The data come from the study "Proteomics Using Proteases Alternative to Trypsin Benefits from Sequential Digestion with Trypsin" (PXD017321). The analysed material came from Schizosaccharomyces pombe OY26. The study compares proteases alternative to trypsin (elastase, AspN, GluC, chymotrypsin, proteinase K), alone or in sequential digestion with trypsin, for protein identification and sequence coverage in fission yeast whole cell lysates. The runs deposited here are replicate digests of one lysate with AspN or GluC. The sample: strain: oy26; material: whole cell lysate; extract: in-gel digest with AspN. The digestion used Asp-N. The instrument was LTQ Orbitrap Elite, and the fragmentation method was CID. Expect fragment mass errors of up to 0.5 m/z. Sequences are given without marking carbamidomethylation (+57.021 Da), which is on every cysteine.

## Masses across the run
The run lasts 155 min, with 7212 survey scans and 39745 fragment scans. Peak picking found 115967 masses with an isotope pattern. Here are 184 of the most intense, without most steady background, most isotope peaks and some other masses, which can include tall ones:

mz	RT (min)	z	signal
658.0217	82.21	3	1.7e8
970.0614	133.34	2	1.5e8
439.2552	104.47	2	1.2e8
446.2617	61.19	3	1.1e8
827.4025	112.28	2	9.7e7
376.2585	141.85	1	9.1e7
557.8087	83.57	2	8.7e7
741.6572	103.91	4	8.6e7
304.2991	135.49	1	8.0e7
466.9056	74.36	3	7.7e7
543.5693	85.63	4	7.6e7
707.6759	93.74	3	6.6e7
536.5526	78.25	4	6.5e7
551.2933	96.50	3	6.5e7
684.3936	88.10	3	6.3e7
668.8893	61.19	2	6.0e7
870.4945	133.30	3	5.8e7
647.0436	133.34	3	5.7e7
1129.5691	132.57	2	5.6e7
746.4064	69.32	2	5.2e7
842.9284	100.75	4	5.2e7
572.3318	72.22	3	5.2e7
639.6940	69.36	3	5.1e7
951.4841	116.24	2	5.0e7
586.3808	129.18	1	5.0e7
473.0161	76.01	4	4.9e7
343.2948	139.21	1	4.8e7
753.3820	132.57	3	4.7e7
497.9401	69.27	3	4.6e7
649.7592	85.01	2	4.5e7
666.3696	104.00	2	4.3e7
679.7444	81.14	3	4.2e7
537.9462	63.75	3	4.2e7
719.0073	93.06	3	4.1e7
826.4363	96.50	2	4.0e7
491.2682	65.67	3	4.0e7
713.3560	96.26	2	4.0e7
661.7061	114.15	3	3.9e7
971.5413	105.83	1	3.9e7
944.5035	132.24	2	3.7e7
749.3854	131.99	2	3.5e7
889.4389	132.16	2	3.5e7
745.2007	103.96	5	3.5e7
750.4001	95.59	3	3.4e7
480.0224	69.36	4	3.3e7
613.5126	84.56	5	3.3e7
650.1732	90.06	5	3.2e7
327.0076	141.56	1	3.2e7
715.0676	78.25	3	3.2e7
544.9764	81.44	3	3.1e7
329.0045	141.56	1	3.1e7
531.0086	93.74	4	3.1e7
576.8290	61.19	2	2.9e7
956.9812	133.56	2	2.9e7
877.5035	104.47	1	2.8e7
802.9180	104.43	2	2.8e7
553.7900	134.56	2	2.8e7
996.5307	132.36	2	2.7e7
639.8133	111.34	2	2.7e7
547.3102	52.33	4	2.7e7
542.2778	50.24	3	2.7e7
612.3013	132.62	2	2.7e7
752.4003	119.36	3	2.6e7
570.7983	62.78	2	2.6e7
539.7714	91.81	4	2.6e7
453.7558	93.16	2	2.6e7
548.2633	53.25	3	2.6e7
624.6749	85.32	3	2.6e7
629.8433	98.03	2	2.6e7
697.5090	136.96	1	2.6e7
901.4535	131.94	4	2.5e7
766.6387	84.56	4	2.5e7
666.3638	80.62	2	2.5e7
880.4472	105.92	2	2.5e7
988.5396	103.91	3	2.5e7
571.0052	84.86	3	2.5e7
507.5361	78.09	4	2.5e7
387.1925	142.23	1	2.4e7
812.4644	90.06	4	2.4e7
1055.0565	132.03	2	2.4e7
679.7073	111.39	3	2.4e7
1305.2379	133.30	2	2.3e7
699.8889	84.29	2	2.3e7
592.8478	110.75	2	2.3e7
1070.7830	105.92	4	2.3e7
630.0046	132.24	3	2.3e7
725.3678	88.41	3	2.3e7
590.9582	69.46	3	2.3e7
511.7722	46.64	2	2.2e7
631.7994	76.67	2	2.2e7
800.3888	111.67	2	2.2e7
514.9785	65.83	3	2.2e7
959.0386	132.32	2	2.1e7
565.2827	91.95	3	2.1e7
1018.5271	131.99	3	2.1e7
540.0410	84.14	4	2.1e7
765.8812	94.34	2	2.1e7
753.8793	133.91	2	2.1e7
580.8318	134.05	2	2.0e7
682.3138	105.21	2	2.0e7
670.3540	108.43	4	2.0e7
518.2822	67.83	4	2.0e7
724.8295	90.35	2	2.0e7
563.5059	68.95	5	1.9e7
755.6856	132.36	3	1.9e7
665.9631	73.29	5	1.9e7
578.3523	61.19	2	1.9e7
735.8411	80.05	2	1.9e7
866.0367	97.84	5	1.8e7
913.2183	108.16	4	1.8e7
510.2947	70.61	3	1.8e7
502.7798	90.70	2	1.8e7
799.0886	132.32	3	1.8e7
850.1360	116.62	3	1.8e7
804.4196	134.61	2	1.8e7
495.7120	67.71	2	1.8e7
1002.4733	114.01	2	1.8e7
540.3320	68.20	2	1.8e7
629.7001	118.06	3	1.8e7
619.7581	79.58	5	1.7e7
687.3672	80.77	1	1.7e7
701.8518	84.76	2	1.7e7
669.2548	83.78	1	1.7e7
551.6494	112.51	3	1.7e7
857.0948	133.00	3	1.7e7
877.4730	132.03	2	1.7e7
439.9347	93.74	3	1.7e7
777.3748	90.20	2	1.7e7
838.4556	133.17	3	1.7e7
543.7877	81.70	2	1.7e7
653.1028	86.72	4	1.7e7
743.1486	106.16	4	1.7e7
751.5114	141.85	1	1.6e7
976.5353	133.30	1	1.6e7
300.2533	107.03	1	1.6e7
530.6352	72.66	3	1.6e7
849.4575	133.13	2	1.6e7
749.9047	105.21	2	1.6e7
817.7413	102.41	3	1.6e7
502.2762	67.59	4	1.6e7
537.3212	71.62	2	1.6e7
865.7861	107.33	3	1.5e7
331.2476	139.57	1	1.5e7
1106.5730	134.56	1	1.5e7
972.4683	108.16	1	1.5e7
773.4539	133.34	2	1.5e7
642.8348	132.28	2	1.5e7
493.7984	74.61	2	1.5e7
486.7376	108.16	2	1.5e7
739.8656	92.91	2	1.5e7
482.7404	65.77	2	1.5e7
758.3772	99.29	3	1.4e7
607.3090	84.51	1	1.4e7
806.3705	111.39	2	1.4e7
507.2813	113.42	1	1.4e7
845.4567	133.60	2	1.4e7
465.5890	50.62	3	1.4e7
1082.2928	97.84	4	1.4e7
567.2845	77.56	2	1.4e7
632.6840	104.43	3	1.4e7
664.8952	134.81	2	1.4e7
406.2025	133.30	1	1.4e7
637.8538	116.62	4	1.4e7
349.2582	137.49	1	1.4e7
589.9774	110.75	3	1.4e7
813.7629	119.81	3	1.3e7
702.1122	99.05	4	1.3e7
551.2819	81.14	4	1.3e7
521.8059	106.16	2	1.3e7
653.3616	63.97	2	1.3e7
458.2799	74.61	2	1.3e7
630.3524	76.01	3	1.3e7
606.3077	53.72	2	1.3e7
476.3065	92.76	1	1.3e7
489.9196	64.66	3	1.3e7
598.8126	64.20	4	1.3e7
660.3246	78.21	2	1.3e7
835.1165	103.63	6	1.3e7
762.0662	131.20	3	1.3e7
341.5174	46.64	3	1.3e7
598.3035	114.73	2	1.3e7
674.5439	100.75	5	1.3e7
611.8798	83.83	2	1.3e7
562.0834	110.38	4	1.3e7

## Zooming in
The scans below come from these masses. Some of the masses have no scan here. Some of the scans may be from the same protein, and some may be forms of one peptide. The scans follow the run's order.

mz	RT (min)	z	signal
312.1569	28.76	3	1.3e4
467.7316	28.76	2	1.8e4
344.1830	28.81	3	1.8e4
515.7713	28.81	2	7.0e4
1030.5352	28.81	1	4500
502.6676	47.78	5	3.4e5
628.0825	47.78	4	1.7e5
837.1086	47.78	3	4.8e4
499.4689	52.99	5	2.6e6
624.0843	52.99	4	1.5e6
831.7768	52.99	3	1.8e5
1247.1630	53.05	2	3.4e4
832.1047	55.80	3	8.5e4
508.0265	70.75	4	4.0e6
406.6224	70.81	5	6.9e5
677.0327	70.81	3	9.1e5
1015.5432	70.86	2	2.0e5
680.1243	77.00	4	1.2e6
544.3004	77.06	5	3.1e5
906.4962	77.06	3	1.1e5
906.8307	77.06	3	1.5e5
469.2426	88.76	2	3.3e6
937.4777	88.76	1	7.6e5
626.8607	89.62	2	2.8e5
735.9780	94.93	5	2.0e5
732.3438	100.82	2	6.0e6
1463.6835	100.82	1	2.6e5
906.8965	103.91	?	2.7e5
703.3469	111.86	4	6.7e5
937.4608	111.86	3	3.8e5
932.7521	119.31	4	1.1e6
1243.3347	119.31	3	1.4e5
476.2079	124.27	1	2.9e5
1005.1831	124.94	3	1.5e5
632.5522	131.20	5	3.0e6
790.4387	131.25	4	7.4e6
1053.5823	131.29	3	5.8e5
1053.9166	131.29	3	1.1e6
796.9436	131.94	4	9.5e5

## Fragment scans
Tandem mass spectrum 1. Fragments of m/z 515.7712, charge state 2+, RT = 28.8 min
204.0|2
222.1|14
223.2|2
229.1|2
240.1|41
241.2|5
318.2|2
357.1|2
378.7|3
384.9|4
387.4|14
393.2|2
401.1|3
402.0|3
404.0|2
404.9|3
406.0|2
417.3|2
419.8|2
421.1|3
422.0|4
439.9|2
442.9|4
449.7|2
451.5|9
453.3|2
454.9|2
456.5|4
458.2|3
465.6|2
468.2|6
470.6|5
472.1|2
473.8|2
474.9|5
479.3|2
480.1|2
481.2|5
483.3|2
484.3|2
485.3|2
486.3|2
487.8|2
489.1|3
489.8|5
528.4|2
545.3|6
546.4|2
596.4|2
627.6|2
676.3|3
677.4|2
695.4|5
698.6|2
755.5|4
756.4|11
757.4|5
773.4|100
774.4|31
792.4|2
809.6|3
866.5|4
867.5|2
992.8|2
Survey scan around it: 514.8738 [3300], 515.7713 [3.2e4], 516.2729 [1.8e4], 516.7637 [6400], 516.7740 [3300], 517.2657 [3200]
Candidate: EKPMKVNGQ, 0.99
From: Glucose-6-phosphate isomerase (pgi1, P78917)
Explained peaks: y(2) 204.0, y(5) 545.3, y(6) 676.3, y(7) 773.4, y(7)(2+) 387.4, y(8)(2+) 451.5, y(7)-NH3 756.4, b(2)-H2O 240.1, b(4)-H2O 468.2, b(5)-H2O 596.4, b(6)-H2O 695.4, b(8)-H2O 866.5, y(5) M+1 546.4, y(7)-NH3 M+1 757.4, y(7) M+1 774.4

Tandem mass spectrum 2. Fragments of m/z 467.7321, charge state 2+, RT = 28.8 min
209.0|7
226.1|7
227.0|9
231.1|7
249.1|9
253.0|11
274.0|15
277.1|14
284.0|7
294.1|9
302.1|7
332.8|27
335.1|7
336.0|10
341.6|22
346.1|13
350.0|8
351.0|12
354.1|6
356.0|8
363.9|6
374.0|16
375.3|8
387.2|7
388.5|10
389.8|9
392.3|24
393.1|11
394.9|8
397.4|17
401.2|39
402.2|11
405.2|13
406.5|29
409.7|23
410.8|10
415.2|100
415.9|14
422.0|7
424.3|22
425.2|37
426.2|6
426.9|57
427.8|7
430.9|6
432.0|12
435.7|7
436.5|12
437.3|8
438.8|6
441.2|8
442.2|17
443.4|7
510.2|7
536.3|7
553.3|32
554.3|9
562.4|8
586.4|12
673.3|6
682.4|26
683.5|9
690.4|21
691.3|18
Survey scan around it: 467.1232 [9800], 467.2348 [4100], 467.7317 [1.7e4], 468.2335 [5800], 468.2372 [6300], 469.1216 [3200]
Candidate: RHMKEFS, 0.99
From: Glucose-6-phosphate isomerase (pgi1, P78917)
Explained peaks: y(2) 253.0, y(4) 510.2, y(6)(2+) 389.8, b(2) 294.1, b(3) 425.2, b(4) 553.3, b(5) 682.4, b(6)(2+) 415.2, b(2)-NH3 277.1, b(4)-NH3 536.3, b(3) M+1 426.2, b(4) M+1 554.3, b(5) M+1 683.5

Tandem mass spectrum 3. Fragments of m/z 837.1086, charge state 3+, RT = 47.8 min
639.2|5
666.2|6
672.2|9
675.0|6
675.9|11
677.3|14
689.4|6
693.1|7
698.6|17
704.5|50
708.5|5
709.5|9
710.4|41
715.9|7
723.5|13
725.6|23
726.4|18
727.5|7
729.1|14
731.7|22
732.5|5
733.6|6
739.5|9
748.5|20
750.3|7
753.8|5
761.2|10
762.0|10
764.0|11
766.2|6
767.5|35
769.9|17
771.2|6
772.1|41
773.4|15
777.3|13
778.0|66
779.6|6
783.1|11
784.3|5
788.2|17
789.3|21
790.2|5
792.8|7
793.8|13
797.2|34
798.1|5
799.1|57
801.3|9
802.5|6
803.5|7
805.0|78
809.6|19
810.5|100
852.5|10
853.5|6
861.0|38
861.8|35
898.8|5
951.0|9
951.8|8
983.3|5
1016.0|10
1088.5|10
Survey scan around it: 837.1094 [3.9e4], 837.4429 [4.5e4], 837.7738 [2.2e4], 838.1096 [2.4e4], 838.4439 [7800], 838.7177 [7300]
Candidate: DRAVFHPALRNVSEKPM[Oxidation]KVNGQ, 0.90
From: Glucose-6-phosphate isomerase (pgi1, P78917)
Explained peaks: y(7) 789.3, y(21)(3+) 799.1, b(14)(2+) 797.2, b(15)(2+) 861.0, y(7) M+1 790.2

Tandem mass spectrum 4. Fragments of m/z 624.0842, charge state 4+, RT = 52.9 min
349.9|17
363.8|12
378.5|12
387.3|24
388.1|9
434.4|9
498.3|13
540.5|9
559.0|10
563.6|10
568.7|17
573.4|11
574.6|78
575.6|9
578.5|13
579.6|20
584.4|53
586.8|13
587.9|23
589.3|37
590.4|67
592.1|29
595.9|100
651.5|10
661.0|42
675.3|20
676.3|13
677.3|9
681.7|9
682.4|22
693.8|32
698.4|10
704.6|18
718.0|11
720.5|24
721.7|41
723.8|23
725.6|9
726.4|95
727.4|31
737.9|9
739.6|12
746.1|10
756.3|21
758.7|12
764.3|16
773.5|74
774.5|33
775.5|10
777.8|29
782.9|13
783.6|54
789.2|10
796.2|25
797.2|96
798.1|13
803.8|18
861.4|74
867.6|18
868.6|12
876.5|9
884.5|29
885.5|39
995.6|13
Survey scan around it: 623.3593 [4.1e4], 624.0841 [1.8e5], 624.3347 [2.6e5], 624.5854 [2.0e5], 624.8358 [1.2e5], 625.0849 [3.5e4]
Compared with scan 3, the neutral mass is about 16.00 Da lighter. Recurring here: that scan's b(14)(2+) and b(15)(2+). Moved by the same mass: that scan's y(7) to 773.5.
Candidate: DRAVFHPALRNVSEKPMKVNGQ, 0.90
From: Glucose-6-phosphate isomerase (pgi1, P78917)
Explained peaks: y(7) 773.5, y(16)(3+) 590.4, b(5) 589.3, b(6) 726.4, b(6)(2+) 363.8, b(14)(2+) 797.2, b(15)(2+) 861.4, b(15)(3+) 574.6, y(7)-NH3 756.3, b(8)-H2O 876.5, y(16)(2+) or y(8)-NH3 884.5, b(6) M+1 727.4, y(7) M+1 774.5

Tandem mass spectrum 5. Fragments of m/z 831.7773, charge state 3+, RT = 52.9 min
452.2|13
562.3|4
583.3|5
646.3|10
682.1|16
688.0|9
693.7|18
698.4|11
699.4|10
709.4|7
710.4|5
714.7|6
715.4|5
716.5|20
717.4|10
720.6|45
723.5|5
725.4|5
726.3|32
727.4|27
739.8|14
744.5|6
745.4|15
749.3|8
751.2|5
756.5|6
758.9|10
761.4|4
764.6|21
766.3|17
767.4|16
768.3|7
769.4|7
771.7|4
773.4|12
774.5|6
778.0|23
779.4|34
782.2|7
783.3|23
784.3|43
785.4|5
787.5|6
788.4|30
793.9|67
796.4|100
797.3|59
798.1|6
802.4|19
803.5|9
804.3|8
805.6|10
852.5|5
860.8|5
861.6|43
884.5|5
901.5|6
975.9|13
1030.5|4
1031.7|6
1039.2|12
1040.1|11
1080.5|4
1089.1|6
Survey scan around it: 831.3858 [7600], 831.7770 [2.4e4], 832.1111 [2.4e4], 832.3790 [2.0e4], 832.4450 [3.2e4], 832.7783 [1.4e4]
Candidate: DRAVFHPALRNVSEKPMKVNGQ, 0.60
From: Glucose-6-phosphate isomerase (pgi1, P78917), if the peptide is right
Explained peaks: y(7) 773.4, y(8) 901.5, y(9) 1030.5, y(21)(3+) 793.9, b(6) 726.3, b(18)(2+) 1039.2, b(21)(3+) 783.3, b(6)-NH3 709.4, a(6) 698.4, y(7) M+1 774.5

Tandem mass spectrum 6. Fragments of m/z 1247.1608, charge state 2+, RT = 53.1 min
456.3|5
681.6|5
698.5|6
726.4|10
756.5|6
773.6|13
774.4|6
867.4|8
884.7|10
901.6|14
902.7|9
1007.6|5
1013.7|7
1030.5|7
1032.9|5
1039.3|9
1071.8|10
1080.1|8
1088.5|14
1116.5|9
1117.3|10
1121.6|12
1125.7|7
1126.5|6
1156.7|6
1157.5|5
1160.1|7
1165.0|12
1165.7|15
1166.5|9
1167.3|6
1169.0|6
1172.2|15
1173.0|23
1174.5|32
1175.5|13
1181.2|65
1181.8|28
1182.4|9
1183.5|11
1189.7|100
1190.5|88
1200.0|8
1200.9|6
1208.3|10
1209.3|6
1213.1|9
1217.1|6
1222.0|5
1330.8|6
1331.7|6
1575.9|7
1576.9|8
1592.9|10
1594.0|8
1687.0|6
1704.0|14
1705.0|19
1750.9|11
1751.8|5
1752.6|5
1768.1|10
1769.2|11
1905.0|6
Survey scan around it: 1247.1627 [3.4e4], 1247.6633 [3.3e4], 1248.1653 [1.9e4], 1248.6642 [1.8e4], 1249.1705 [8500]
Candidate: DRAVFHPALRNVSEKPMKVNGQ, 0.99
From: Glucose-6-phosphate isomerase (pgi1, P78917)
Explained peaks: y(7) 773.6, y(8) 901.6, y(9) 1030.5, y(12) 1330.8, y(16) 1768.1, y(16)(2+) 884.7, y(17) 1905.0, y(21)(2+) 1189.7, b(6) 726.4, b(9) 1007.6, b(14) 1592.9, b(18)(2+) 1039.3, b(21)(2+) 1174.5, y(7)-NH3 756.5, b(14)-NH3 1575.9, b(15)-NH3 1704.0, a(6) 698.5, y(7) M+1 774.4, y(8) M+1 902.7, y(12) M+1 1331.7, b(14)-NH3 M+1 1576.9, b(14) M+1 1594.0, y(16) M+1 1769.2

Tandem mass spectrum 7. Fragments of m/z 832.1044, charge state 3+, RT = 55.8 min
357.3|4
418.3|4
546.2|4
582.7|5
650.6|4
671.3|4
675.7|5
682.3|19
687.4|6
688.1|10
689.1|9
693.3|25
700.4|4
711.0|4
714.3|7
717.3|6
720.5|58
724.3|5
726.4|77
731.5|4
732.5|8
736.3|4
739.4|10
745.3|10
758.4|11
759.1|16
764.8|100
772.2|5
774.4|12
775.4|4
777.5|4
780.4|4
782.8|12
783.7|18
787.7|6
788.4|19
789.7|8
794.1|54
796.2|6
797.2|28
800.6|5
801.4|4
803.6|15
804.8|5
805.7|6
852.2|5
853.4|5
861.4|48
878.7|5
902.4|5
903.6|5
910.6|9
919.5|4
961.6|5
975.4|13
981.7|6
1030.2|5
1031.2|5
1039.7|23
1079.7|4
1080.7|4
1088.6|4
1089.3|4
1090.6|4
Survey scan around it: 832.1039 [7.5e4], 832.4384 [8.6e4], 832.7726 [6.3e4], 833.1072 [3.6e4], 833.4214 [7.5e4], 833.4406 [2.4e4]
Against scan 4, the neutral mass is about 0.98 Da heavier. The peaks in common include that scan's b(6), b(14)(2+) and b(15)(2+).
Candidate: DRAVFHPALRNVSEKPMKVN[Deamidated]GQ, 0.60; or DRAVFHPALRNVSEKPMKVNGQ[Deamidated], 0.20
From: Glucose-6-phosphate isomerase (pgi1, P78917), if the peptide is right
Explained peaks, taking the likeliest candidate: y(4) 418.3, y(5) 546.2, y(7) 774.4, y(8) 902.4, y(21)(3+) 794.1, b(6) 726.4, b(13)(2+) 732.5, b(14)(2+) 797.2, b(15)(2+) 861.4, b(17)(2+) 975.4, b(18)(3+) 693.3, b(19)(2+) 1088.6, b(20)(3+) 764.8, b(21)(3+) 783.7, y(7) M+1 775.4

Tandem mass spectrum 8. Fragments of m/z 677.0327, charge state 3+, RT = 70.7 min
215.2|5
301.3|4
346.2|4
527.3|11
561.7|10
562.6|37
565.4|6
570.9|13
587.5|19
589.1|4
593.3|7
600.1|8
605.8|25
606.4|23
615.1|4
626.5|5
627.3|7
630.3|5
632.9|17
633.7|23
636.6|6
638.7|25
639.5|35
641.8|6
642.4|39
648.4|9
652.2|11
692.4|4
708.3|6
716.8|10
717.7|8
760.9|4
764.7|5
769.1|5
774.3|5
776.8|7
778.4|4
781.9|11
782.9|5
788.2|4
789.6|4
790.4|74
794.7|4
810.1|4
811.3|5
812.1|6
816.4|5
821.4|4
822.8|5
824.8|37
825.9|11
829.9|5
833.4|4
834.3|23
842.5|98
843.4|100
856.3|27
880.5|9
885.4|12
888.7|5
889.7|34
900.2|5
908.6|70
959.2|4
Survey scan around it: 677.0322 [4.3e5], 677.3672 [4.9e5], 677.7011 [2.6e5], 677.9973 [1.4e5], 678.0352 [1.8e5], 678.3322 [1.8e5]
Candidate: DVMPGVRKVLRHMKEFS, 0.90
From: Glucose-6-phosphate isomerase (pgi1, P78917)
Explained peaks: y(6) 778.4, y(14)(2+) 842.5, y(15)(3+) 605.8, y(16)(3+) 638.7, b(2) 215.2, b(3) 346.2, b(11)(2+) 626.5, b(14)(2+) 824.8, b(16)(3+) 642.4

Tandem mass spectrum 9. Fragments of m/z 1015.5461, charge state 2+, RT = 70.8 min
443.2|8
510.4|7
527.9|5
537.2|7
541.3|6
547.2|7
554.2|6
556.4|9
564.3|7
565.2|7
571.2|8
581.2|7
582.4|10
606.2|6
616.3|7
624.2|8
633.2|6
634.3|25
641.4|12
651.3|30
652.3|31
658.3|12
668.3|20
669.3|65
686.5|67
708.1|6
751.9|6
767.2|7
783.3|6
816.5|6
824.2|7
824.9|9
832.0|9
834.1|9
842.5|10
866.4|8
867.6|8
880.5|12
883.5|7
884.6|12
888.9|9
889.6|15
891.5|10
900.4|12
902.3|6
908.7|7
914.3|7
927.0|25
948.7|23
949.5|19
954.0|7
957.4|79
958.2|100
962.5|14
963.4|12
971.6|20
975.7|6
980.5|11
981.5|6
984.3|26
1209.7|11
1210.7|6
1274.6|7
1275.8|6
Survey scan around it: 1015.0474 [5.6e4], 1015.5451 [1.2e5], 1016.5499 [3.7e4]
Candidate: DVMPGVRKVLRHMKEFS picked at isotope +1, 0.99
From: Glucose-6-phosphate isomerase (pgi1, P78917)
Explained peaks: y(4) 510.4, y(5) 641.4, y(10) 1274.6, y(14)(2+) 842.5, y(16)(2+) 957.4, b(4) 443.2, b(8) 883.5, b(16)(2+) 962.5, y(5)-NH3 624.2, y(16)-H2O(2+) 948.7, b(6)-H2O 581.2, b(8)-NH3 866.4, a(6) 571.2, y(10) M+1 1275.8

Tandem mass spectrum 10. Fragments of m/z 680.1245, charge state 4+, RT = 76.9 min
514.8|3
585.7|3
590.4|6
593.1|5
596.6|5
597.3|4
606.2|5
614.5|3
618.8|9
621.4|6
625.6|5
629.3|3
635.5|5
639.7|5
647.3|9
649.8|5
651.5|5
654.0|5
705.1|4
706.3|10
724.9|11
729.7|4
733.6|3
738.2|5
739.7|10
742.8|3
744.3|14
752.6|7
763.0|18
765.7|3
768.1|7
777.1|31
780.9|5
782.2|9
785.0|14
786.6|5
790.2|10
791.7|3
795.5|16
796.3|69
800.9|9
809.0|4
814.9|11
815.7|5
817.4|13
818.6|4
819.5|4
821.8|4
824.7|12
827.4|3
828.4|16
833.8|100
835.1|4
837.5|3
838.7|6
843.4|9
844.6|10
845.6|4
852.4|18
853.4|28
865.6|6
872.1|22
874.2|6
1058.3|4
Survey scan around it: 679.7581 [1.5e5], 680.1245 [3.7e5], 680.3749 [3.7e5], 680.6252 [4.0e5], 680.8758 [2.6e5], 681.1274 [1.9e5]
Candidate: DAVRSGAWKGYTGKPIKSIVNVGIGGS, 0.99
From: Glucose-6-phosphate isomerase (pgi1, P78917)
Explained peaks: b(8) 843.4, b(14)(2+) 739.7, b(22)(3+) 777.1, b(24)(3+) 833.8, b(16)(2+) or y(25)(3+) 844.6

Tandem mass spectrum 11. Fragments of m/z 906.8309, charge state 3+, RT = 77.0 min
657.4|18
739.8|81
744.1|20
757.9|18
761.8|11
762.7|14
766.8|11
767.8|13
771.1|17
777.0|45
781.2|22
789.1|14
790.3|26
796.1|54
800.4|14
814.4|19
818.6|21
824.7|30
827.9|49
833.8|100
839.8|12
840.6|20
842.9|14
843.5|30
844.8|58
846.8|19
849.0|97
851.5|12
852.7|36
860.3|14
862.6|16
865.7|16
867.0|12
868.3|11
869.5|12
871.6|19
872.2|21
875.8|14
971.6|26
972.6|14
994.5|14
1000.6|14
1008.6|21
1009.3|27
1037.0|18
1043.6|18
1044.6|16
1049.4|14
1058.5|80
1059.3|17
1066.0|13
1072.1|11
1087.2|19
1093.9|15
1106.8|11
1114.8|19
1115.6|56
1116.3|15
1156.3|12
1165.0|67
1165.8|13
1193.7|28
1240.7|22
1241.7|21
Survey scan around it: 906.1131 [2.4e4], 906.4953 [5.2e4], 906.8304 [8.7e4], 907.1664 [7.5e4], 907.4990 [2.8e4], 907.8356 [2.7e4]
Candidate: DAVRSGAWKGYTGKPIKSIVNVGIGGS picked at isotope +1, 0.85
From: Glucose-6-phosphate isomerase (pgi1, P78917)
Explained peaks: y(13) 1240.7, b(7) 657.4, b(8) 843.5, b(9) 971.6, b(14)(2+) 739.8, b(19)(2+) 1008.6, b(20)(2+) 1058.5, b(21)(2+) 1115.6, b(22)(2+) 1165.0, b(22)(3+) 777.0, b(23)(3+) 796.1, b(24)(3+) 833.8, b(25)(3+) 852.7, b(16)(2+) or y(25)(3+) 844.8, b(9) M+1 972.6, y(13) M+1 1241.7

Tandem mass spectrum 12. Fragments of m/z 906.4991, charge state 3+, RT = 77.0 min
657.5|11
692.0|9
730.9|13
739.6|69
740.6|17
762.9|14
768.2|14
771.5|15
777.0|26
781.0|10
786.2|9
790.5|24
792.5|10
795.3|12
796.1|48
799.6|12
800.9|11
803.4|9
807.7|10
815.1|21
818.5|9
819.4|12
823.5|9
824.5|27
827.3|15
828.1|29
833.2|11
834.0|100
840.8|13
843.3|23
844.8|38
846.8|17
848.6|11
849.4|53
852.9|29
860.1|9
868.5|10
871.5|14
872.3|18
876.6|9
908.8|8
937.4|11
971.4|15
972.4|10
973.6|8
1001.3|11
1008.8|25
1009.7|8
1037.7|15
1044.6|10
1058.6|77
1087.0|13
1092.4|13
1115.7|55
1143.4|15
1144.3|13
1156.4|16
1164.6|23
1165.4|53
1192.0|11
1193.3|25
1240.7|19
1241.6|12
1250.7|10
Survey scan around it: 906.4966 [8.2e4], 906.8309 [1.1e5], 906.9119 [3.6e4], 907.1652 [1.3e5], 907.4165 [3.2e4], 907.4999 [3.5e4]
Candidate: DAVRSGAWKGYTGKPIKSIVNVGIGGS, 0.99
From: Glucose-6-phosphate isomerase (pgi1, P78917)
Explained peaks: y(13) 1240.7, b(8) 843.3, b(9) 971.4, b(14)(2+) 739.6, b(17)(2+) 908.8, b(19)(2+) 1008.8, b(20)(2+) 1058.6, b(22)(2+) 1164.6, b(23)(2+) 1193.3, b(23)(3+) 796.1, b(16)(2+) or y(25)(3+) 844.8, b(9) M+1 972.4, y(13) M+1 1241.6

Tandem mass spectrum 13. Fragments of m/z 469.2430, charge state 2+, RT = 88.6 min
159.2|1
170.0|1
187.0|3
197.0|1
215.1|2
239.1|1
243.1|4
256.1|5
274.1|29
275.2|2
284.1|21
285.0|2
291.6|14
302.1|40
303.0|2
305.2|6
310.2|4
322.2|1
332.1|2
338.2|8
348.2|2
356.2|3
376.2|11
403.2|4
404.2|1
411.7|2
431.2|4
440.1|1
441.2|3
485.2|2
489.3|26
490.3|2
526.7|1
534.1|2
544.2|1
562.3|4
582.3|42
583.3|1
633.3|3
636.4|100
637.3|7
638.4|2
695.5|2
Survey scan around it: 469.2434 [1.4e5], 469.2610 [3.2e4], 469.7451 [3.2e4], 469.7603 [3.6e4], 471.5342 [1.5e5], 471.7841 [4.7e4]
Candidate: DWFLASAK, 0.99
From: Glucose-6-phosphate isomerase (pgi1, P78917)
Explained peaks: y(3) 305.2, y(4) 376.2, y(5) 489.3, y(6) 636.4, b(2) 302.1, b(4) 562.3, b(5) 633.3, b(2)-H2O 284.1, b(3)-H2O 431.2, a(2) 274.1, y(5) M+1 490.3, y(6) M+1 637.3

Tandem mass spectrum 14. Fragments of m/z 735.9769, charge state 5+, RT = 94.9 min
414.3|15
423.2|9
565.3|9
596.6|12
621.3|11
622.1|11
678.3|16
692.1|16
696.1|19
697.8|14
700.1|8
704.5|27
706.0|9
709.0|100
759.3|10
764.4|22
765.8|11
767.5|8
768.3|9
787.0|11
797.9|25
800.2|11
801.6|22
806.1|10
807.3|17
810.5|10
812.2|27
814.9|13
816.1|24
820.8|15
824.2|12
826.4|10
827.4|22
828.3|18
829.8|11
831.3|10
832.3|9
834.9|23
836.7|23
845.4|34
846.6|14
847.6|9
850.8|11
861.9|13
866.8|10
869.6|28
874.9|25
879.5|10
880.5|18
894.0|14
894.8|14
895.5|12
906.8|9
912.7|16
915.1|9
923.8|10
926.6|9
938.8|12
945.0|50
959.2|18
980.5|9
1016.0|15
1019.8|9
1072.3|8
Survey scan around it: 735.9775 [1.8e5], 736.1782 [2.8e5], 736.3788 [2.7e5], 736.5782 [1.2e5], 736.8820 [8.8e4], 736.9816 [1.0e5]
Candidate: EALKKCDPETTLFLIASKTFTTAETCTNAKSAK, 0.90
From: Glucose-6-phosphate isomerase (pgi1, P78917)
Explained peaks: y(8) 879.5, y(9) 980.5, y(18)(2+) 959.2, y(20)(2+) 1072.3, b(7) 845.4, b(7)(2+) 423.2, b(13)(2+) 767.5, b(14)(2+) 824.2, b(7) M+1 846.6

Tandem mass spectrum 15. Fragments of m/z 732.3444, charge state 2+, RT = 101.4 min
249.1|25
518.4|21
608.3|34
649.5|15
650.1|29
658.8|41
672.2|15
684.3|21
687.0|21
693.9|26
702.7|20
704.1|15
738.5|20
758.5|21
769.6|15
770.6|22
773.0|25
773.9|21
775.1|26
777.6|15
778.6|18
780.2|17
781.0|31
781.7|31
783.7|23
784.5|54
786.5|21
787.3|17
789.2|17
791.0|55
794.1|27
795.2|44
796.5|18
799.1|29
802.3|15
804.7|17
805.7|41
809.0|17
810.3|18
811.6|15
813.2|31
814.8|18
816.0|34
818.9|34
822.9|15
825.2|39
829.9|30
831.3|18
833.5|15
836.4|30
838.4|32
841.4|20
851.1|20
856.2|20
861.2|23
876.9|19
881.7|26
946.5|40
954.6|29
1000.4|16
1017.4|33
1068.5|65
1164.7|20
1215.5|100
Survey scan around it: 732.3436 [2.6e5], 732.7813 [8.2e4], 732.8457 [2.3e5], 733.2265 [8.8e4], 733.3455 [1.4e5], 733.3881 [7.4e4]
Candidate: DALFAGEHINFTE, 0.99
From: Glucose-6-phosphate isomerase (pgi1, P78917)
Explained peaks: y(2) 249.1, y(8) 946.5, y(9) 1017.4, b(8) 841.4, b(9) 954.6, b(10) 1068.5, b(11) 1215.5, b(11)(2+) 608.3, b(12)(2+) 658.8, y(9)-NH3 1000.4

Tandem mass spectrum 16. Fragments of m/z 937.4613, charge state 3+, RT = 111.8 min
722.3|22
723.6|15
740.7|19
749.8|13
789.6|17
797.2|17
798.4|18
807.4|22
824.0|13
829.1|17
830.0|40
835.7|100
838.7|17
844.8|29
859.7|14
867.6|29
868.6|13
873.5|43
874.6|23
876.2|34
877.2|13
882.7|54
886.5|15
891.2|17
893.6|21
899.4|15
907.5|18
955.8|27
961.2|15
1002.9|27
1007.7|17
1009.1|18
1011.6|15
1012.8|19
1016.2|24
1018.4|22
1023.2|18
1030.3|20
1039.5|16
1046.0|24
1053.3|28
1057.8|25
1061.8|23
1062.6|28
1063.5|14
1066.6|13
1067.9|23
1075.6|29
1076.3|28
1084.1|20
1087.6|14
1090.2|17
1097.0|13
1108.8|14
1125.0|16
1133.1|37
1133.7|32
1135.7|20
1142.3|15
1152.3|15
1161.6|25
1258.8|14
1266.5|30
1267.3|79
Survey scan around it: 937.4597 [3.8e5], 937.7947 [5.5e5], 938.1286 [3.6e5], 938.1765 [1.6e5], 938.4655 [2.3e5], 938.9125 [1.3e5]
Candidate: DSSRFEKFSFTFNGLKEEDGPILF, 0.90
From: Glucose-6-phosphate isomerase (pgi1, P78917)
Explained peaks: y(16)(2+) 907.5, b(6) 722.3, b(18)(2+) 1075.6, b(19)(2+) 1133.1, b(20)(2+) 1161.6, b(22)(2+) 1266.5, b(15)-H2O(2+) 873.5, b(15)(2+) or b(23)(3+) 882.7

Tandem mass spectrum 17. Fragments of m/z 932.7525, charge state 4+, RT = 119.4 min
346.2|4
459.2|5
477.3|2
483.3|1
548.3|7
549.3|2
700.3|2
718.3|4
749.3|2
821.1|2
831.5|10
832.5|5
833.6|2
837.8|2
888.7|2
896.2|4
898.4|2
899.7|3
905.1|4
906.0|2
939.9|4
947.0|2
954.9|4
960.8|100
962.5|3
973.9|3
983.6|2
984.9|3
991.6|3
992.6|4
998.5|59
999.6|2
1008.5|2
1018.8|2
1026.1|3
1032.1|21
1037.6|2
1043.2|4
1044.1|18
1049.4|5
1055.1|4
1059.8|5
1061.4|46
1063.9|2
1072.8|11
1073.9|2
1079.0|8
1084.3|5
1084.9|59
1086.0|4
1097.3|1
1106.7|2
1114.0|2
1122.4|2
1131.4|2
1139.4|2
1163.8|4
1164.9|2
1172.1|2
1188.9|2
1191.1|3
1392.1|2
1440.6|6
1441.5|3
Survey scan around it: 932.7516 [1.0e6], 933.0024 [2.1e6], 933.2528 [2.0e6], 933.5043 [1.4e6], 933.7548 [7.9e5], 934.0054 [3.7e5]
Candidate: [Acetyl]-SFSLASTLPAWQAVQTHYESVGKHLVLKELFAK, 0.90
From: Glucose-6-phosphate isomerase (pgi1, P78917)
Explained peaks: y(20)(2+) 1163.8, y(24)(2+) 1392.1, y(25)(3+) 960.8, y(27)(3+) 1032.1, y(28)(3+) 1061.4, y(29)(3+) 1084.9, b(4) 477.3, b(5) 548.3, b(3)-H2O 346.2, b(4)-H2O 459.2, b(8)-H2O or y(7)-NH3 831.5, y(26)(3+) or b(27)(3+) 998.5, b(5) M+1 549.3

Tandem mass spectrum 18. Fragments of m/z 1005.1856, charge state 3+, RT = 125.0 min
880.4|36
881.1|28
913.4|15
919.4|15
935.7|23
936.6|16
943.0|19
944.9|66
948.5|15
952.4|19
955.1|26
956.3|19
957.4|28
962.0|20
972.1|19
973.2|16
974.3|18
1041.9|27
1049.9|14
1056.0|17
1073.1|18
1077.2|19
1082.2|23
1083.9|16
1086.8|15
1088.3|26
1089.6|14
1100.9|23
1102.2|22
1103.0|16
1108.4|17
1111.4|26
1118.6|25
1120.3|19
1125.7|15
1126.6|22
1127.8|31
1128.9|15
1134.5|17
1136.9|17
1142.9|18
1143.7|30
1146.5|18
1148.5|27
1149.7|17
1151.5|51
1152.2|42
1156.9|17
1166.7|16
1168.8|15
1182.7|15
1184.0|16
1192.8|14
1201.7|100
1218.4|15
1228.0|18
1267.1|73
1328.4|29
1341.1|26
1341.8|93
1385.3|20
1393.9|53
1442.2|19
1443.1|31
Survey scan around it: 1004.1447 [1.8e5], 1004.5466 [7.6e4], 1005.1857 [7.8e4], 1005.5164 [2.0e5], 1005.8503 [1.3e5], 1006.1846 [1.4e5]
Candidate: DLGPVMVTEALKPYGQENLELHFVSNI, 0.85
From: Glucose-6-phosphate isomerase (pgi1, P78917)
Explained peaks: y(15)(2+) 880.4, y(16)(2+) 944.9, y(20)(2+) 1151.5, y(22)(2+) 1267.1, b(11) 1126.6, b(18)(2+) 972.1, b(22)(2+) 1218.4, b(24)(2+) 1341.1

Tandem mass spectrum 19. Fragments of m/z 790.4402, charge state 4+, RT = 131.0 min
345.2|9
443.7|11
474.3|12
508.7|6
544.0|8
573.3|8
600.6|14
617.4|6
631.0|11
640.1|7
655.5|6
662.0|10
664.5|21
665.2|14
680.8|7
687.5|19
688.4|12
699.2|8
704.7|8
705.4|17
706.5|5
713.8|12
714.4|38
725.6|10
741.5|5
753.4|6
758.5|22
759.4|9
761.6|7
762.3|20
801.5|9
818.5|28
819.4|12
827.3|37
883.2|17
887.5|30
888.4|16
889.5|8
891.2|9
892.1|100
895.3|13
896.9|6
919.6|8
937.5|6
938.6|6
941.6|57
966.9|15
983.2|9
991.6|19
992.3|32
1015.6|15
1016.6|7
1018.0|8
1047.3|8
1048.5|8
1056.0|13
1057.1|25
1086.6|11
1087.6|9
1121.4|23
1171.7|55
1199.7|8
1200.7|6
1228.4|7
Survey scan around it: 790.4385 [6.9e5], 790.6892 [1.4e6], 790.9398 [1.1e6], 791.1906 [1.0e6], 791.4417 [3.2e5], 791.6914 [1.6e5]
Candidate: DFSKNLITEETVELLVKLAKEANVEGLR, 0.99
From: Glucose-6-phosphate isomerase (pgi1, P78917)
Explained peaks: y(3) 345.2, y(4) 474.3, y(5) 573.3, y(6) 687.5, y(7) 758.5, y(8) 887.5, y(9) 1015.6, y(10) 1086.6, y(10)(2+) 544.0, y(11) 1199.7, y(11)(2+) 600.6, y(12)(2+) 664.5, y(13)(2+) 714.4, y(15)(2+) 827.3, y(17)(2+) 941.6, y(18)(2+) 991.6, y(19)(2+) 1056.0, b(6) 705.4, b(7) 818.5, b(8) 919.6, b(9) 1048.5, b(11)(2+) 640.1, y(14)-H2O(2+) 761.6, y(19)-H2O(2+) 1047.3, b(6) M+1 706.5, y(7) M+1 759.4, b(7) M+1 819.4, y(8) M+1 888.4, y(9) M+1 1016.6, y(10) M+1 1087.6, y(11) M+1 1200.7

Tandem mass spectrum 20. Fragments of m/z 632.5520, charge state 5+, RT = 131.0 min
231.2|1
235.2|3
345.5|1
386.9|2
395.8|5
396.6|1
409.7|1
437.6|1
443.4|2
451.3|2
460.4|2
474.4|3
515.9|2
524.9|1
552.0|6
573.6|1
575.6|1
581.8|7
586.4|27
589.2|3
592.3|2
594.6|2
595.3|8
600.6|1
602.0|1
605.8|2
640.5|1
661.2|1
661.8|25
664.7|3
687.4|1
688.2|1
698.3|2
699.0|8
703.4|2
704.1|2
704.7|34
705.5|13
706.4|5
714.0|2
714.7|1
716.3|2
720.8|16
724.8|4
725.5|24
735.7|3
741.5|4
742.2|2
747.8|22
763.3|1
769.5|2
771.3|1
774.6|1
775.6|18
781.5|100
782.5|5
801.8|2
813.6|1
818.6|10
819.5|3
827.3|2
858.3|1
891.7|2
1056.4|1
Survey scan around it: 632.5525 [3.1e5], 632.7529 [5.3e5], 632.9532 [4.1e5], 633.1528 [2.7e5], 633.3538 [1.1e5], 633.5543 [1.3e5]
Same neutral mass as scan 19, in a different charge state and at about the same time. Recurring here: that scan's b(6), b(7), y(4), y(12)(2+), y(13)(2+) and y(15)(2+).
Candidate: DFSKNLITEETVELLVKLAKEANVEGLR, 0.99
From: Glucose-6-phosphate isomerase (pgi1, P78917)
Explained peaks: y(4) 474.4, y(12)(2+) 664.7, y(13)(2+) 714.0, y(15)(2+) 827.3, y(15)(3+) 552.0, y(18)(3+) 661.8, y(19)(3+) 704.7, y(20)(3+) 747.8, y(21)(3+) 781.5, b(6) 705.5, b(7) 818.6, a(2) 235.2, y(21)-H2O(3+) or y(21)-NH3(3+) 775.6, b(6) M+1 706.4, b(7) M+1 819.5

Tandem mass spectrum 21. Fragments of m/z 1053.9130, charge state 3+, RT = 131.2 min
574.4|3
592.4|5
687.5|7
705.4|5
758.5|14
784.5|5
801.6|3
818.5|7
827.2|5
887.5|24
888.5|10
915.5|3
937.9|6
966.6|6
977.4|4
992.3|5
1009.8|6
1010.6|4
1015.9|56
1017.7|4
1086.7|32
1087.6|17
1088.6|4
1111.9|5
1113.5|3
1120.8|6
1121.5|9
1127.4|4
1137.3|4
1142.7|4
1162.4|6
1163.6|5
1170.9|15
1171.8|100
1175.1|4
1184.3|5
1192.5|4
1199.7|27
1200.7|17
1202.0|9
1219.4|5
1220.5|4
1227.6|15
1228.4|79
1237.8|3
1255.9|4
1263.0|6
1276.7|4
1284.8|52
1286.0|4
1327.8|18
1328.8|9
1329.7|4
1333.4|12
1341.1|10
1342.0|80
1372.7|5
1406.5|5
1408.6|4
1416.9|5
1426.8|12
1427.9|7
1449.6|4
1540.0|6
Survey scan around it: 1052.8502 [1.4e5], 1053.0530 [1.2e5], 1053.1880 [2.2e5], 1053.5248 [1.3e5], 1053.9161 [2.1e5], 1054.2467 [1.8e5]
Candidate: unassigned

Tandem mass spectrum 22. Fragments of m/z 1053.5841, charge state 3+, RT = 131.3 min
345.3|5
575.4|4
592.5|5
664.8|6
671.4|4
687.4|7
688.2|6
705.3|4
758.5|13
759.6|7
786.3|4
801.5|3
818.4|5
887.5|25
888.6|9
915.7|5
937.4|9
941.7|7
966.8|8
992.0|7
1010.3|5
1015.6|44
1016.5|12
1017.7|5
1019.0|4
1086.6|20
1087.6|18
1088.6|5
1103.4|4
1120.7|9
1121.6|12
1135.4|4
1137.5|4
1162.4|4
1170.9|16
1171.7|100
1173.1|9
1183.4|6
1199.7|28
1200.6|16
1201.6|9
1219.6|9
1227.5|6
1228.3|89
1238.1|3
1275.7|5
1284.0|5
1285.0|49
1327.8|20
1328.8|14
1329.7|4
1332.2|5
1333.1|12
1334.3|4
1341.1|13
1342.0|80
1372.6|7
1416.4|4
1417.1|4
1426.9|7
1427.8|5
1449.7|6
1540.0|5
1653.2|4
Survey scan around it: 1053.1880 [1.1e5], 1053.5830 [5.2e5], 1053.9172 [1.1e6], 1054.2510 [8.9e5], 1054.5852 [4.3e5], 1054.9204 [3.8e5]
The same neutral mass as scan 19, in a different charge state and at about the same time. Shared peaks include that scan's b(6), b(7), y(3), y(7), y(8), y(9), y(10) and y(11).
Candidate: DFSKNLITEETVELLVKLAKEANVEGLR, 0.99
From: Glucose-6-phosphate isomerase (pgi1, P78917)
Explained peaks: y(3) 345.3, y(7) 758.5, y(8) 887.5, y(9) 1015.6, y(10) 1086.6, y(11) 1199.7, y(12) 1327.8, y(13) 1426.9, y(14) 1540.0, y(15) 1653.2, y(20)(2+) 1120.7, y(21)(2+) 1170.9, y(24)(2+) 1341.1, y(25)(3+) 937.4, b(6) 705.3, b(7) 818.4, y(7) M+1 759.6, y(8) M+1 888.6, y(9) M+1 1016.5, y(10) M+1 1087.6, y(11) M+1 1200.6, y(12) M+1 1328.8, y(13) M+1 1427.8

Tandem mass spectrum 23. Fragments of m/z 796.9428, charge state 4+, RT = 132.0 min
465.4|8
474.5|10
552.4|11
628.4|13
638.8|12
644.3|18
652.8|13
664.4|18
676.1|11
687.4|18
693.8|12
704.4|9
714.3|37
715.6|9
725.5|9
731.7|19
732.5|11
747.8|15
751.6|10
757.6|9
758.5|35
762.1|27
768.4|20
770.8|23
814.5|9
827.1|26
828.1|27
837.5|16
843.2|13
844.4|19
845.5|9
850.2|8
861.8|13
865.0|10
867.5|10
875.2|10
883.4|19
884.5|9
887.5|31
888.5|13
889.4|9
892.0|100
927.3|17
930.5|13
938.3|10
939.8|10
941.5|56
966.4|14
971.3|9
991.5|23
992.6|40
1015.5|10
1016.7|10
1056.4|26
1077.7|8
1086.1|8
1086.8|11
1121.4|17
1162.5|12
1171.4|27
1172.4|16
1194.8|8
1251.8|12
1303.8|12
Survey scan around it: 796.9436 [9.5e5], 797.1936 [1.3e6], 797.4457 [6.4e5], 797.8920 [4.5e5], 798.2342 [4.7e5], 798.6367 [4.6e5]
Compared with scan 19, the neutral mass is about 26.01 Da heavier. The peaks in common include scan 19's y(6), y(7), y(8), y(9), y(12)(2+), y(15)(2+), y(17)(2+) and y(18)(2+). Moved by the same mass, divided by the ion's charge: that scan's b(7) to 844.4, b(11)(2+) to 652.8.
Candidate: [Delta:H(2)C(2)]-DFSKNLITEETVELLVKLAKEANVEGLR, 0.75
From: Glucose-6-phosphate isomerase (pgi1, P78917), if the peptide is right
Explained peaks: y(6) 687.4, y(7) 758.5, y(8) 887.5, y(9) 1015.5, y(12)(2+) 664.4, y(14)(2+) 770.8, y(15)(2+) 827.1, y(16)(2+) 892.0, y(17)(2+) 941.5, y(18)(2+) 991.5, y(21)(2+) 1171.4, b(7) 844.4, b(11)(2+) 652.8, b(6)-NH3 or y(13)(2+) 714.3, b(7) M+1 845.5, y(8) M+1 888.5

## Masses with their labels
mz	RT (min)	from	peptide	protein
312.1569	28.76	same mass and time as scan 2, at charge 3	RHMKEFS	pgi1
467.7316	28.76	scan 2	RHMKEFS	pgi1
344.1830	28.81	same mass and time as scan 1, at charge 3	EKPMKVNGQ	pgi1
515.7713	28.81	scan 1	EKPMKVNGQ	pgi1
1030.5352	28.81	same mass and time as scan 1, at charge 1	EKPMKVNGQ	pgi1
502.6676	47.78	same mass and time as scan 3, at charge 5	DRAVFHPALRNVSEKPM[Oxidation]KVNGQ	pgi1
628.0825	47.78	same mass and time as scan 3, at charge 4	DRAVFHPALRNVSEKPM[Oxidation]KVNGQ	pgi1
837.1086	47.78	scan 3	DRAVFHPALRNVSEKPM[Oxidation]KVNGQ	pgi1
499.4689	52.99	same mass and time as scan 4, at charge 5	DRAVFHPALRNVSEKPMKVNGQ	pgi1
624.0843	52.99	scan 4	DRAVFHPALRNVSEKPMKVNGQ	pgi1
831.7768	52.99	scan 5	DRAVFHPALRNVSEKPMKVNGQ (uncertain)	pgi1, if the peptide is right
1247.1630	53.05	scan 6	DRAVFHPALRNVSEKPMKVNGQ	pgi1
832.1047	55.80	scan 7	DRAVFHPALRNVSEKPMKVN[Deamidated]GQ (uncertain)	pgi1, if the peptide is right
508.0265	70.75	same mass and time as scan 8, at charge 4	DVMPGVRKVLRHMKEFS	pgi1
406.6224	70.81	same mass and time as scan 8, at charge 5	DVMPGVRKVLRHMKEFS	pgi1
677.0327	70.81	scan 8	DVMPGVRKVLRHMKEFS	pgi1
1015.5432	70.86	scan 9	DVMPGVRKVLRHMKEFS picked at isotope +1	pgi1
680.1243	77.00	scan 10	DAVRSGAWKGYTGKPIKSIVNVGIGGS	pgi1
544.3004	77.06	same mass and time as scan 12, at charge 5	DAVRSGAWKGYTGKPIKSIVNVGIGGS	pgi1
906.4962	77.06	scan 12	DAVRSGAWKGYTGKPIKSIVNVGIGGS	pgi1
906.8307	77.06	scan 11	DAVRSGAWKGYTGKPIKSIVNVGIGGS picked at isotope +1	pgi1
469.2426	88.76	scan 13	DWFLASAK	pgi1
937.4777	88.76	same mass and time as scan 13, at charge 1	DWFLASAK	pgi1
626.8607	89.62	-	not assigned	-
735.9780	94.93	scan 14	EALKKCDPETTLFLIASKTFTTAETCTNAKSAK	pgi1
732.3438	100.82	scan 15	DALFAGEHINFTE	pgi1
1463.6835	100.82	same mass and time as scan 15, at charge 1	DALFAGEHINFTE	pgi1
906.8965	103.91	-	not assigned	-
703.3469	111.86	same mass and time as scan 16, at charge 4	DSSRFEKFSFTFNGLKEEDGPILF	pgi1
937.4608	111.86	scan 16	DSSRFEKFSFTFNGLKEEDGPILF	pgi1
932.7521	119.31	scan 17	[Acetyl]-SFSLASTLPAWQAVQTHYESVGKHLVLKELFAK	pgi1
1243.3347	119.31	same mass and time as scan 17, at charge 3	[Acetyl]-SFSLASTLPAWQAVQTHYESVGKHLVLKELFAK	pgi1
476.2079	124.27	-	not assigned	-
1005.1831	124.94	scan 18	DLGPVMVTEALKPYGQENLELHFVSNI	pgi1
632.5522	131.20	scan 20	DFSKNLITEETVELLVKLAKEANVEGLR	pgi1
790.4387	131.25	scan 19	DFSKNLITEETVELLVKLAKEANVEGLR	pgi1
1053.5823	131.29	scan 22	DFSKNLITEETVELLVKLAKEANVEGLR	pgi1
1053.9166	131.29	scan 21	not assigned	-
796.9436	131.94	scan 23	[Delta:H(2)C(2)]-DFSKNLITEETVELLVKLAKEANVEGLR (uncertain)	pgi1, if the peptide is right

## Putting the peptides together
- Scans 1, 2, 3, 4, 6, 8, 9, 10, 11, 12, 13, 14, 15, 16, 17, 18, 19, 20 and 22: 12 peptides of Glucose-6-phosphate isomerase (pgi1, P78917). These scans cover residues 2-192 and 199-239 of its 550 residues. Scans 5, 7 and 23 may belong here too.